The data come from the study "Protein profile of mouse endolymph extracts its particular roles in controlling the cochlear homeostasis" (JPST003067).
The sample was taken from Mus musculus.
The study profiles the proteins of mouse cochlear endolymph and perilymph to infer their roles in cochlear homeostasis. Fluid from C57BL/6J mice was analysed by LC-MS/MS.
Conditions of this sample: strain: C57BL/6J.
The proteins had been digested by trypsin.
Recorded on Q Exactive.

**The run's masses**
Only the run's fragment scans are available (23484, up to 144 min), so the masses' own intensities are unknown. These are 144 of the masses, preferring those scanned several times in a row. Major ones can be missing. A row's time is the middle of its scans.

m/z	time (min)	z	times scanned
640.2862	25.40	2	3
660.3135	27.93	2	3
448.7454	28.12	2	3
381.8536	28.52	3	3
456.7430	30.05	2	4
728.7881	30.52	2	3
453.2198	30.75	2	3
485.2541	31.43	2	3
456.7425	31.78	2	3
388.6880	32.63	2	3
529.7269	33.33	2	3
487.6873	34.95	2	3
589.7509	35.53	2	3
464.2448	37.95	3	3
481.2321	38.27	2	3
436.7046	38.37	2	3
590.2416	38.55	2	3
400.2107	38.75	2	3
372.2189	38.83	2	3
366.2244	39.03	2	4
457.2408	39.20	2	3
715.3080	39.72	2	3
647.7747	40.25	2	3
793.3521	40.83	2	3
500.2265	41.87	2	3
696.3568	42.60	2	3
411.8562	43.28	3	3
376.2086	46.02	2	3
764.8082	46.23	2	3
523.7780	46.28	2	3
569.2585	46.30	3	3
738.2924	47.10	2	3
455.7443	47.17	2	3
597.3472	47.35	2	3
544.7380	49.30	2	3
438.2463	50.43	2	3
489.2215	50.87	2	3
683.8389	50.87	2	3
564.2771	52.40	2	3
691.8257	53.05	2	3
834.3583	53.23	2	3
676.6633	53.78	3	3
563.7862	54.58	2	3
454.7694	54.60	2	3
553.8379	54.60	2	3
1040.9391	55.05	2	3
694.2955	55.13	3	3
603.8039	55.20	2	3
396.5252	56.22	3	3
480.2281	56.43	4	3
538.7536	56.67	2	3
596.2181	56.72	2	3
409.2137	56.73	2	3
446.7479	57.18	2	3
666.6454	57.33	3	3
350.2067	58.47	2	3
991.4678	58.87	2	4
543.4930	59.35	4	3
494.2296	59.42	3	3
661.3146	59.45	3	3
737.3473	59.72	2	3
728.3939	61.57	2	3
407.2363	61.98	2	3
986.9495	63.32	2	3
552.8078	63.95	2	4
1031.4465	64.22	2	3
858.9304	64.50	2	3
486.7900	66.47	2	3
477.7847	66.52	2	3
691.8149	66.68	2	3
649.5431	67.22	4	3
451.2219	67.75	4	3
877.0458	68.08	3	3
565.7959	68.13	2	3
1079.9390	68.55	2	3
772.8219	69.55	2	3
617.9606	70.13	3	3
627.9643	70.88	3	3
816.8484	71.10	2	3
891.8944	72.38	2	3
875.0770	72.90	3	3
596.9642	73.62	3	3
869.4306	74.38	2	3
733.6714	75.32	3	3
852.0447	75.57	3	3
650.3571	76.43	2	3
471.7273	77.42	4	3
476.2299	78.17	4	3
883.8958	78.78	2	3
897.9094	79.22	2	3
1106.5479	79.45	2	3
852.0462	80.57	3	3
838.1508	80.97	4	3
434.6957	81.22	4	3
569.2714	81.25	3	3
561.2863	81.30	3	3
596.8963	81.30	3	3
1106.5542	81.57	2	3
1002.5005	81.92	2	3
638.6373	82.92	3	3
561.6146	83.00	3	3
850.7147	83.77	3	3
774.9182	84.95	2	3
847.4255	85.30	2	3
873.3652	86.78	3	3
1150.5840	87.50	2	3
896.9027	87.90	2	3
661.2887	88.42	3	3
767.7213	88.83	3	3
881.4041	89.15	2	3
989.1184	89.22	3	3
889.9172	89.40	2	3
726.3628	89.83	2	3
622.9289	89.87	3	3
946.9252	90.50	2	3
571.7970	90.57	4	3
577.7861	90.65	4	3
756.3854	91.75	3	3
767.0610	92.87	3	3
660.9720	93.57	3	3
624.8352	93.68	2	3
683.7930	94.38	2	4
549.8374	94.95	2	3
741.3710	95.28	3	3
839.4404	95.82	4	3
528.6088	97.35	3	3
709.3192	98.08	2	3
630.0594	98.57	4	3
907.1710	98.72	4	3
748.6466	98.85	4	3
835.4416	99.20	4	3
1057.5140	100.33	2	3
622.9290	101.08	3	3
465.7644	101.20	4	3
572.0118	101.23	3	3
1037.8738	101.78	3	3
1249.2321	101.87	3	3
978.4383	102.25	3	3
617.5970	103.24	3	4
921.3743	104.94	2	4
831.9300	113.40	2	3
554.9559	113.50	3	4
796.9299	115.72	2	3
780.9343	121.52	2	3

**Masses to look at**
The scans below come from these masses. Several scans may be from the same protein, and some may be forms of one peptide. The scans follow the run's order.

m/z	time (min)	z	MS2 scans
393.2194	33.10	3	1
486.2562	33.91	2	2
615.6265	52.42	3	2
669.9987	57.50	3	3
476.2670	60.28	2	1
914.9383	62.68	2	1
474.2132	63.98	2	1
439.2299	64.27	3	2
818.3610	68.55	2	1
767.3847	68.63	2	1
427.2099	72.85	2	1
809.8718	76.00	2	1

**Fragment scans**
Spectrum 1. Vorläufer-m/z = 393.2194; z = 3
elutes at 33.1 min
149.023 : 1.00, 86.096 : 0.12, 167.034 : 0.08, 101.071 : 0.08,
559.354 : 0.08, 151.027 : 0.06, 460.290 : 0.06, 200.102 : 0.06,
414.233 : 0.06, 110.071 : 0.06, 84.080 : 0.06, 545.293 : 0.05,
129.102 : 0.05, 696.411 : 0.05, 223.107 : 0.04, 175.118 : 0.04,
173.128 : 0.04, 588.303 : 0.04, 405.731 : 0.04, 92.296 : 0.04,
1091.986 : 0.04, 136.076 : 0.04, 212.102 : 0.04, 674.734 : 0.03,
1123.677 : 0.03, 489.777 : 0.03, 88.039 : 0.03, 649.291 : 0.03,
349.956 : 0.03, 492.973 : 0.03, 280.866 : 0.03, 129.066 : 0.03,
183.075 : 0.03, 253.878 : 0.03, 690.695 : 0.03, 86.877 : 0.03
Proposed sequence: AQAPNHVVVSR
Confidence in the match: 0.99
From: Serotransferrin (Tf, Q921I1)
Peak annotations: 101.071 = imm. Q, 559.354 = y(5)+, 460.290 = y(4)+, 200.102 = b(2)+, 110.071 = imm. H, 545.293 = y(10)-NH3++, 696.411 = y(6)+, 175.118 = y(1)+, 405.731 = y(7)++, 489.777 = y(9)++, 183.075 = b(2)-NH3+

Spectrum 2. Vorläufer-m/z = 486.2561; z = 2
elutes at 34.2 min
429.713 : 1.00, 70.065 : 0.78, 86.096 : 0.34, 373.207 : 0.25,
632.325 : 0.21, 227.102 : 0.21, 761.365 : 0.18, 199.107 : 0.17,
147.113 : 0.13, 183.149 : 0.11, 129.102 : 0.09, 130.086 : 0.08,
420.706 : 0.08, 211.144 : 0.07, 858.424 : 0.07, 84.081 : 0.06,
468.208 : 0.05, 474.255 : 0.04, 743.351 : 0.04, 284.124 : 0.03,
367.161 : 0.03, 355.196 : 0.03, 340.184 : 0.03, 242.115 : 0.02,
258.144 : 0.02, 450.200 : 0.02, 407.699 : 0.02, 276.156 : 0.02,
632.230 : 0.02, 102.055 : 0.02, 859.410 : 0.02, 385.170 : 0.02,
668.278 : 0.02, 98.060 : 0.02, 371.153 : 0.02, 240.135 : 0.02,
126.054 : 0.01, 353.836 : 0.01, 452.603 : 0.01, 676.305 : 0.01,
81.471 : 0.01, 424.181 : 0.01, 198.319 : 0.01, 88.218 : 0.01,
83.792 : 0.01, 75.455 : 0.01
Proposed sequence: LPEGTTPEK
Confidence in the match: 0.99
From: Serotransferrin (Tf, Q921I1)
Peak annotations: 429.713 = y(8)++, 70.065 = imm. P, 86.096 = imm. L/I, 373.207 = y(3)+, 632.325 = y(6)+, 227.102 = internal-PE, 761.365 = y(7)+, 199.107 = internal-TP, 147.113 = y(1)+, 183.149 = a(2)+, 129.102 = y(1)-H2O+, 130.086 = y(1)-NH3+, 420.706 = y(8)-H2O++, 211.144 = b(2)+, 858.424 = y(8)+, 84.081 = imm. K-NH3, 474.255 = y(4)+, 743.351 = y(7)-H2O+, 284.124 = internal-PEG, 355.196 = y(3)-H2O+, 340.184 = b(3)+, 258.144 = y(2)-H2O+, 276.156 = y(2)+, 102.055 = imm. E, 385.170 = internal-PEGT

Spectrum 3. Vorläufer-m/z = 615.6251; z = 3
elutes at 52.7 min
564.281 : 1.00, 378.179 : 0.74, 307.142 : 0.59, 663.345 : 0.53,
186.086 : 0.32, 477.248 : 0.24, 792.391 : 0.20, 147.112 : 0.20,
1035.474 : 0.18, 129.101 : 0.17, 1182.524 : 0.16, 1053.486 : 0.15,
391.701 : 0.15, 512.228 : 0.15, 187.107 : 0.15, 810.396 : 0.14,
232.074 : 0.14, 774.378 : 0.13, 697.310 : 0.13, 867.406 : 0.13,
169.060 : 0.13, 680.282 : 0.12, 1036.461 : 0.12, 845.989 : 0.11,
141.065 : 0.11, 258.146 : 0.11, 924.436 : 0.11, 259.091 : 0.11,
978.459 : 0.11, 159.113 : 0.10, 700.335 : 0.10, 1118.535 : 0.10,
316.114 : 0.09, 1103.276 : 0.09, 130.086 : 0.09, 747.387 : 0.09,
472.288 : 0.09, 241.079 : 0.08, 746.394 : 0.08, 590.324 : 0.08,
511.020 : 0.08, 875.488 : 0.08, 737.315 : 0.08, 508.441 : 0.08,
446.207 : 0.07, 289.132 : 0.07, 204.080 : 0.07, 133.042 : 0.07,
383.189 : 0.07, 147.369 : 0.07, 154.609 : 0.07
Proposed sequence: ANLM(ox)HNLGGEEVSVAC(cam)K
Confidence in the match: 0.99
From: Alpha-2-HS-glycoprotein (Ahsg, P29699)
Peak annotations: 564.281 = y(5)+, 378.179 = y(3)+, 307.142 = y(2)+, 663.345 = y(6)+, 186.086 = b(2)+, 477.248 = y(4)+, 792.391 = y(7)+, 147.112 = y(1)+, 1035.474 = y(10)+, 129.101 = y(1)-H2O+, 1182.524 = b(11)+, 1053.486 = b(10)+, 512.228 = internal-NLM(ox)H, 187.107 = internal-VS, 810.396 = b(7)+, 232.074 = internal-AC(cam), 774.378 = y(7)-H2O+, 697.310 = b(6)+, 867.406 = b(8)+, 169.060 = b(2)-NH3+, 680.282 = b(6)-NH3+, 1036.461 = b(10)-NH3+, 258.146 = internal-SVA, 924.436 = b(9)+, 259.091 = internal-EE, 978.459 = y(9)+, 159.113 = internal-VS-CO, 700.335 = y(13)++, 316.114 = internal-GEE, 130.086 = y(1)-NH3+, 241.079 = internal-EE-H2O, 746.394 = b(7)-CH4SO+, 446.207 = b(4)+, 289.132 = y(2)-H2O+, 204.080 = internal-AC(cam)-CO, 133.042 = imm. C(cam)

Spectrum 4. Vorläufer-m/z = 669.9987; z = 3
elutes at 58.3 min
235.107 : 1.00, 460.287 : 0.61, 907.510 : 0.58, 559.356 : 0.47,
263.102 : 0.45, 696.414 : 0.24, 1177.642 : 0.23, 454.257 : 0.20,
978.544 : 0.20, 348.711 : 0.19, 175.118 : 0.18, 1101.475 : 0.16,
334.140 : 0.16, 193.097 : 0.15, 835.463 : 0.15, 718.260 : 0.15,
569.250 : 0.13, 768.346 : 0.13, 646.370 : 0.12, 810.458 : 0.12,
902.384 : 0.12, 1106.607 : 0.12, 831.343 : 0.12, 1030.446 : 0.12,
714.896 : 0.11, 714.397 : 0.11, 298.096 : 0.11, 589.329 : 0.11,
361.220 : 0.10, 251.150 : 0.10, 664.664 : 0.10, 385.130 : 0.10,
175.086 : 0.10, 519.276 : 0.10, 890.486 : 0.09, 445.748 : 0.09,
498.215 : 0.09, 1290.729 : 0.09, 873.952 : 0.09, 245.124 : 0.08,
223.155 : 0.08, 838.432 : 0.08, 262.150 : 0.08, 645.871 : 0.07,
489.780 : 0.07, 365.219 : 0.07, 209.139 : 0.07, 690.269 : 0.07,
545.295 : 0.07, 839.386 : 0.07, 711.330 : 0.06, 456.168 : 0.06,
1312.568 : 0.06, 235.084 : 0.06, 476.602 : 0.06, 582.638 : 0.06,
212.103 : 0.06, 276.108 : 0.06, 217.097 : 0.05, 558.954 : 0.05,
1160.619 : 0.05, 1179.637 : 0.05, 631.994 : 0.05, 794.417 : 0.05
Relative to scan 1, this peptide measures about 830.34 Da heavier. Recurring here: scan 1's y(1)+, y(4)+, y(5)+, y(6)+ and y(9)++. Moved by the same mass: that scan's b(2)+ to 1030.446 (b(9)+ here).
Proposed sequence: DFASC(cam)HLAQAPNHVVVSR
Confidence in the match: 0.99
From: Serotransferrin (Tf, Q921I1)
Peak annotations: 235.107 = a(2)+, 460.287 = y(4)+, 907.510 = y(8)+, 559.356 = y(5)+, 263.102 = b(2)+, 696.414 = y(6)+, 1177.642 = y(11)+, 454.257 = y(8)++, 978.544 = y(9)+, 348.711 = y(6)++, 175.118 = y(1)+, 1101.475 = b(10)+, 334.140 = b(3)+, 718.260 = b(6)+, 646.370 = internal-PNHVVV, 810.458 = y(7)+, 902.384 = b(8)+, 1106.607 = y(10)+, 831.343 = b(7)+, 1030.446 = b(9)+, 714.896 = y(13)++ iso1, 714.397 = y(13)++, 298.096 = internal-C(cam)H, 589.329 = y(11)++, 361.220 = y(3)+, 251.150 = internal-HL, 385.130 = internal-SC(cam)H, 890.486 = y(8)-NH3+, 445.748 = y(8)-NH3++, 498.215 = internal-SC(cam)HL, 1290.729 = y(12)+, 245.124 = y(2)-NH3+, 223.155 = internal-HL-CO, 262.150 = y(2)+, 645.871 = y(12)++, 489.780 = y(9)++, 690.269 = a(6)+, 545.295 = y(10)-NH3++, 456.168 = internal-ASC(cam)H, 1312.568 = b(12)+, 212.103 = internal-PN, 558.954 = y(15)+++, 1160.619 = y(11)-NH3+, 794.417 = y(14)++

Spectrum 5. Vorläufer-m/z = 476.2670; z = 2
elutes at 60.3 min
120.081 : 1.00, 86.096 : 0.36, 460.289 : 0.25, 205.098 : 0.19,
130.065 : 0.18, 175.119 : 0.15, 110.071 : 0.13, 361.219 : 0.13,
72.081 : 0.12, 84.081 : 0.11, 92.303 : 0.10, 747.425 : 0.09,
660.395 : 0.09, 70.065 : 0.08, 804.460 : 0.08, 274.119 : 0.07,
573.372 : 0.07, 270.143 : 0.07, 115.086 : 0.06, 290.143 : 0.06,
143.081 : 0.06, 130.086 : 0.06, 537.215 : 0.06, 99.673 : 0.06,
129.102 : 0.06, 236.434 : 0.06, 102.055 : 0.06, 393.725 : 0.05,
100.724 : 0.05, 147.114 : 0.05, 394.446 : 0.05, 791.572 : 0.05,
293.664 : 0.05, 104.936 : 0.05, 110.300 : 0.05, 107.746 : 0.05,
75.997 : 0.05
Proposed sequence: FGSSLVSVR
Confidence in the match: 0.99
From: Phosphatidylinositol-glycan-specific phospholipase D (Gpld1, O70362)
Peak annotations: 120.081 = imm. F, 86.096 = imm. L/I, 460.289 = y(4)+, 205.098 = b(2)+, 175.119 = y(1)+, 361.219 = y(3)+, 72.081 = imm. V, 747.425 = y(7)+, 660.395 = y(6)+, 804.460 = y(8)+, 274.119 = b(3)-H2O+, 573.372 = y(5)+, 393.725 = y(8)-H2O++

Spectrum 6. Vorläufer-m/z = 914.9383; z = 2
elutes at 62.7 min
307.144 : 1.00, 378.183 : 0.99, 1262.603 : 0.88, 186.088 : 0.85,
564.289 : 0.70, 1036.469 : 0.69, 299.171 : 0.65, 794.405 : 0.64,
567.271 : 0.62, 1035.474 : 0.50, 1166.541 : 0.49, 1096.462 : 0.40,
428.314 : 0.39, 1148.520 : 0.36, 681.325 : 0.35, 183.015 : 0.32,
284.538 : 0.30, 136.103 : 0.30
Against scan 3, this peptide measures about 15.99 Da lighter. Recurring here: that scan's b(2)+, y(2)+, y(3)+, y(5)+ and y(10)+. Moved by the same mass: scan 3's b(6)+ to 681.325, b(7)+ to 794.405, b(11)+ to 1166.541.
Proposed sequence: ANLMHNLGGEEVSVAC(cam)K
Confidence in the match: 0.99
From: Alpha-2-HS-glycoprotein (Ahsg, P29699)
Peak annotations: 307.144 = y(2)+, 378.183 = y(3)+, 1262.603 = y(12)+, 186.088 = b(2)+, 564.289 = y(5)+, 299.171 = b(3)+, 794.405 = b(7)+, 567.271 = b(5)+, 1035.474 = y(10)+, 1166.541 = b(11)+, 1148.520 = b(11)-H2O+, 681.325 = b(6)+

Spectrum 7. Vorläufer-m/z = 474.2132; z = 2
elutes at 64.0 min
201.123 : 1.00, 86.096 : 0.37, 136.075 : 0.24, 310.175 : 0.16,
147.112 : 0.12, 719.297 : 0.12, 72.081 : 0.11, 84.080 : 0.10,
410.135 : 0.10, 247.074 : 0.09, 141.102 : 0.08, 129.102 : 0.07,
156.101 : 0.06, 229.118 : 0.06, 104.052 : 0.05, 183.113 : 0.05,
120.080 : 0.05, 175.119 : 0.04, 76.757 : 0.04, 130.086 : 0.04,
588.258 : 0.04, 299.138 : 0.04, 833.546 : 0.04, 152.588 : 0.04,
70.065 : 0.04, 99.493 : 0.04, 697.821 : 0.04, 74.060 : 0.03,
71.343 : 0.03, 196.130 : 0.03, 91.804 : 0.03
Proposed sequence: DIMDYYK
Confidence in the match: 0.90
From: Zinc-alpha-2-glycoprotein (Azgp1, Q64726)
Peak annotations: 201.123 = a(2)+, 86.096 = imm. L/I, 136.075 = imm. Y, 310.175 = y(2)+, 147.112 = y(1)+, 719.297 = y(5)+, 84.080 = imm. K-NH3, 410.135 = internal-MDY, 247.074 = internal-MD, 129.102 = y(1)-H2O+, 229.118 = b(2)+, 104.052 = imm. M, 130.086 = y(1)-NH3+, 588.258 = y(4)+

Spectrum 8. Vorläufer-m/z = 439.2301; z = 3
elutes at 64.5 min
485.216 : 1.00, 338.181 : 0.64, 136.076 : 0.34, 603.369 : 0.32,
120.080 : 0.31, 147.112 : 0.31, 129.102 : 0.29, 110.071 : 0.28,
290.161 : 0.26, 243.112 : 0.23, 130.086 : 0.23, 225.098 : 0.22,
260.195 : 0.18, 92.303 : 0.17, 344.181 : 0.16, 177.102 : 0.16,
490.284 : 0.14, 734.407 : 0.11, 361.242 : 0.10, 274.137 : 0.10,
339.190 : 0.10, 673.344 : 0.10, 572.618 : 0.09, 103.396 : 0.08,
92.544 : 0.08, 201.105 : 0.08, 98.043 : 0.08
Proposed sequence: HSLM(ox)PMLETLK
Confidence in the match: 0.99
From: Apolipoprotein A-I (Apoa1, Q00623)
Peak annotations: 485.216 = b(4)+, 338.181 = b(3)+, 603.369 = y(5)+, 147.112 = y(1)+, 129.102 = y(1)-H2O+, 110.071 = imm. H, 243.112 = b(4)++, 130.086 = y(1)-NH3+, 225.098 = b(2)+, 260.195 = y(2)+, 344.181 = internal-LET, 490.284 = y(4)+, 734.407 = y(6)+, 361.242 = y(3)+

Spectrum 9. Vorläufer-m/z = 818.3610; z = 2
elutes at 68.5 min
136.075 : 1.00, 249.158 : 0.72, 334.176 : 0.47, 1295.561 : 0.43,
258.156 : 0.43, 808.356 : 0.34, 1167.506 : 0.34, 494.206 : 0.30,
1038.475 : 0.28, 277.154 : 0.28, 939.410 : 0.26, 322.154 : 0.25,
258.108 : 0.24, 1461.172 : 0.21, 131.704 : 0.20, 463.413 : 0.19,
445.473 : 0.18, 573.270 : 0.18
Proposed sequence: YLGAEYMQSVGN(deam)M(ox)R
Confidence in the match: 0.90
From: Serotransferrin (Tf, Q921I1)
Peak annotations: 136.075 = imm. Y, 249.158 = a(2)+, 334.176 = b(3)+, 1295.561 = y(12)-CH4SO+, 258.156 = y(2)-CH4SO+, 808.356 = y(7)+, 1167.506 = y(10)-CH4SO+, 494.206 = y(4)+, 277.154 = b(2)+, 939.410 = y(8)+, 322.154 = y(2)+, 258.108 = internal-GAE

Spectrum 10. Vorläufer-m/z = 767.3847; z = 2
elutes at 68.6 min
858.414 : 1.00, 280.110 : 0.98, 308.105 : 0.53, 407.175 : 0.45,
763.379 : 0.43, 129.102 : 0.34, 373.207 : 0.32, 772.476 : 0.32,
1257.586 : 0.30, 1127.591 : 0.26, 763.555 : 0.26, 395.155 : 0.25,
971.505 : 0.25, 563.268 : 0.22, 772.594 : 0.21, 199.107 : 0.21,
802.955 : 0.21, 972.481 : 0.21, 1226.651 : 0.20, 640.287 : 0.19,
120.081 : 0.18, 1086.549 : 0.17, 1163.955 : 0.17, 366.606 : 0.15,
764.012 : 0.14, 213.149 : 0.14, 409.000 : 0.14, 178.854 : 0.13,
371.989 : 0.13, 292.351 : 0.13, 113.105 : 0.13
Proposed sequence: C(cam)FVK(fo)LPEGTTPEK
Confidence in the match: 0.40
Lower-ranked matches: something unlisted (0.60)
From: Serotransferrin (Tf, Q921I1), if the peptide is right
Peak annotations: 858.414 = y(8)+, 280.110 = a(2)+, 308.105 = b(2)+, 407.175 = b(3)+, 129.102 = y(1)-H2O+, 373.207 = y(3)+, 1127.591 = y(10)+, 971.505 = y(9)+, 563.268 = b(4)+, 199.107 = internal-TP, 1226.651 = y(11)+, 120.081 = imm. F

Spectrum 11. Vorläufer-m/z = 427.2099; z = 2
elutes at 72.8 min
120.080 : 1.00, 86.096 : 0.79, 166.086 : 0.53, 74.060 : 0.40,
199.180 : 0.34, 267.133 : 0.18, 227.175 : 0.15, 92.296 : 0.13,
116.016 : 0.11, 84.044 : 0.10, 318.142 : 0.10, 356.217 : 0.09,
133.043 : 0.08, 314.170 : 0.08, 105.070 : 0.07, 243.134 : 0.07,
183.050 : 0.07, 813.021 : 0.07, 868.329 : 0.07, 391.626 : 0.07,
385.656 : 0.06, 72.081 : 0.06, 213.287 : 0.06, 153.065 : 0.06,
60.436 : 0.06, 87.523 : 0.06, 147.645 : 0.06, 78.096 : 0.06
Proposed sequence: LLEAC(cam)TF
Confidence in the match: 0.90
From: Serotransferrin (Tf, Q921I1)
Peak annotations: 120.080 = imm. F, 86.096 = imm. L/I, 166.086 = y(1)+, 74.060 = imm. T, 199.180 = a(2)+, 267.133 = y(2)+, 227.175 = b(2)+, 84.044 = imm. E-H2O, 356.217 = b(3)+, 133.043 = imm. C(cam), 314.170 = internal-LEA, 243.134 = internal-LE

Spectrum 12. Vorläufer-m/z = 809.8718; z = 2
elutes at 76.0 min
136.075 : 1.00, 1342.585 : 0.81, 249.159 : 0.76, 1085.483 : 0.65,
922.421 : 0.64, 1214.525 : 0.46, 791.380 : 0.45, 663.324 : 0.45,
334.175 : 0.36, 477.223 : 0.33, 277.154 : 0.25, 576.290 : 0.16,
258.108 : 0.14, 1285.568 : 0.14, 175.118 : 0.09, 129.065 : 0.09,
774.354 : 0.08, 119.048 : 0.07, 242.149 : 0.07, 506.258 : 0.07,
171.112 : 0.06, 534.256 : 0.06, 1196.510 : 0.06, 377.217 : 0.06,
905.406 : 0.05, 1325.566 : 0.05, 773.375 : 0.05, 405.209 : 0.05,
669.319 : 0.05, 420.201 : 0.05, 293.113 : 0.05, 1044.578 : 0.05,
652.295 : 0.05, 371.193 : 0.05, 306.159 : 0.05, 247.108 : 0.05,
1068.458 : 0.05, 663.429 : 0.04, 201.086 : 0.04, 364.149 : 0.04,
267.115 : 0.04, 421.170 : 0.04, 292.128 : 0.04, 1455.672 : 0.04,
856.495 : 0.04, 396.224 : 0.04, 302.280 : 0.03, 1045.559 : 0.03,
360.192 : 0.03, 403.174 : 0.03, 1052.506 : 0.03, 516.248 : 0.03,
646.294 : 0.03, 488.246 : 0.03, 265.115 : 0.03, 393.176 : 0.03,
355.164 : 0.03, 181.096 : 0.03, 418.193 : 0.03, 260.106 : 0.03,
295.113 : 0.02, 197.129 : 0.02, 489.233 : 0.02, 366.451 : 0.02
Relative to scan 9, the neutral mass is about 16.98 Da lighter. Recurring here: that scan's b(2)+ and b(3)+. Moved by the same mass: scan 9's y(4)+ to 477.223, y(7)+ to 791.380, y(8)+ to 922.421.
Proposed sequence: YLGAEYMQSVGNMR
Confidence in the match: 0.99
From: Serotransferrin (Tf, Q921I1)
Peak annotations: 136.075 = imm. Y, 1342.585 = y(12)+, 249.159 = a(2)+, 1085.483 = y(9)+, 922.421 = y(8)+, 1214.525 = y(10)+, 791.380 = y(7)+, 663.324 = y(6)+, 334.175 = b(3)+, 477.223 = y(4)+, 277.154 = b(2)+, 576.290 = y(5)+, 258.108 = internal-GAE, 1285.568 = y(11)+, 175.118 = y(1)+, 129.065 = internal-GA, 774.354 = y(7)-NH3+, 242.149 = internal-LGA, 506.258 = a(5)+, 171.112 = internal-LG, 534.256 = b(5)+, 1196.510 = y(10)-H2O+, 377.217 = a(4)+, 1325.566 = y(12)-NH3+, 773.375 = y(7)-H2O+, 405.209 = b(4)+, 420.201 = y(3)+, 293.113 = internal-EY, 371.193 = internal-LGAE, 306.159 = y(2)+, 1068.458 = y(9)-NH3+, 201.086 = internal-AE, 364.149 = internal-AEY, 267.115 = internal-YM-CO, 421.170 = internal-GAEY, 1455.672 = y(13)+, 403.174 = y(3)-NH3+, 516.248 = b(5)-H2O+, 646.294 = y(6)-NH3+, 260.106 = internal-MQ, 295.113 = internal-YM

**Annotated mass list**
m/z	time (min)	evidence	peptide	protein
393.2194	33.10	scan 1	AQAPNHVVVSR	Tf
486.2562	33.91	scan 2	LPEGTTPEK	Tf
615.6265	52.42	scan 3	ANLM(ox)HNLGGEEVSVAC(cam)K	Ahsg
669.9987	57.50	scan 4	DFASC(cam)HLAQAPNHVVVSR	Tf
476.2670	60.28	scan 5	FGSSLVSVR	Gpld1
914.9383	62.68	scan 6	ANLMHNLGGEEVSVAC(cam)K	Ahsg
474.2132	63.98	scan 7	DIMDYYK	Azgp1
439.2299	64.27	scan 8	HSLM(ox)PMLETLK	Apoa1
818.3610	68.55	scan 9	YLGAEYMQSVGN(deam)M(ox)R	Tf
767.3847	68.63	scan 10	C(cam)FVK(fo)LPEGTTPEK (only a guess)	Tf, if the peptide is right
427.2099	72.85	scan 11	LLEAC(cam)TF	Tf
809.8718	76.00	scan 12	YLGAEYMQSVGNMR	Tf

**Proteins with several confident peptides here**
- Scans 1, 2, 4, 9, 11 and 12: 5 peptides of Serotransferrin (Tf, Q921I1). These scans cover residues 593-610, 659-681 and 688-694 of its 697 residues. Scan 10 may belong here too.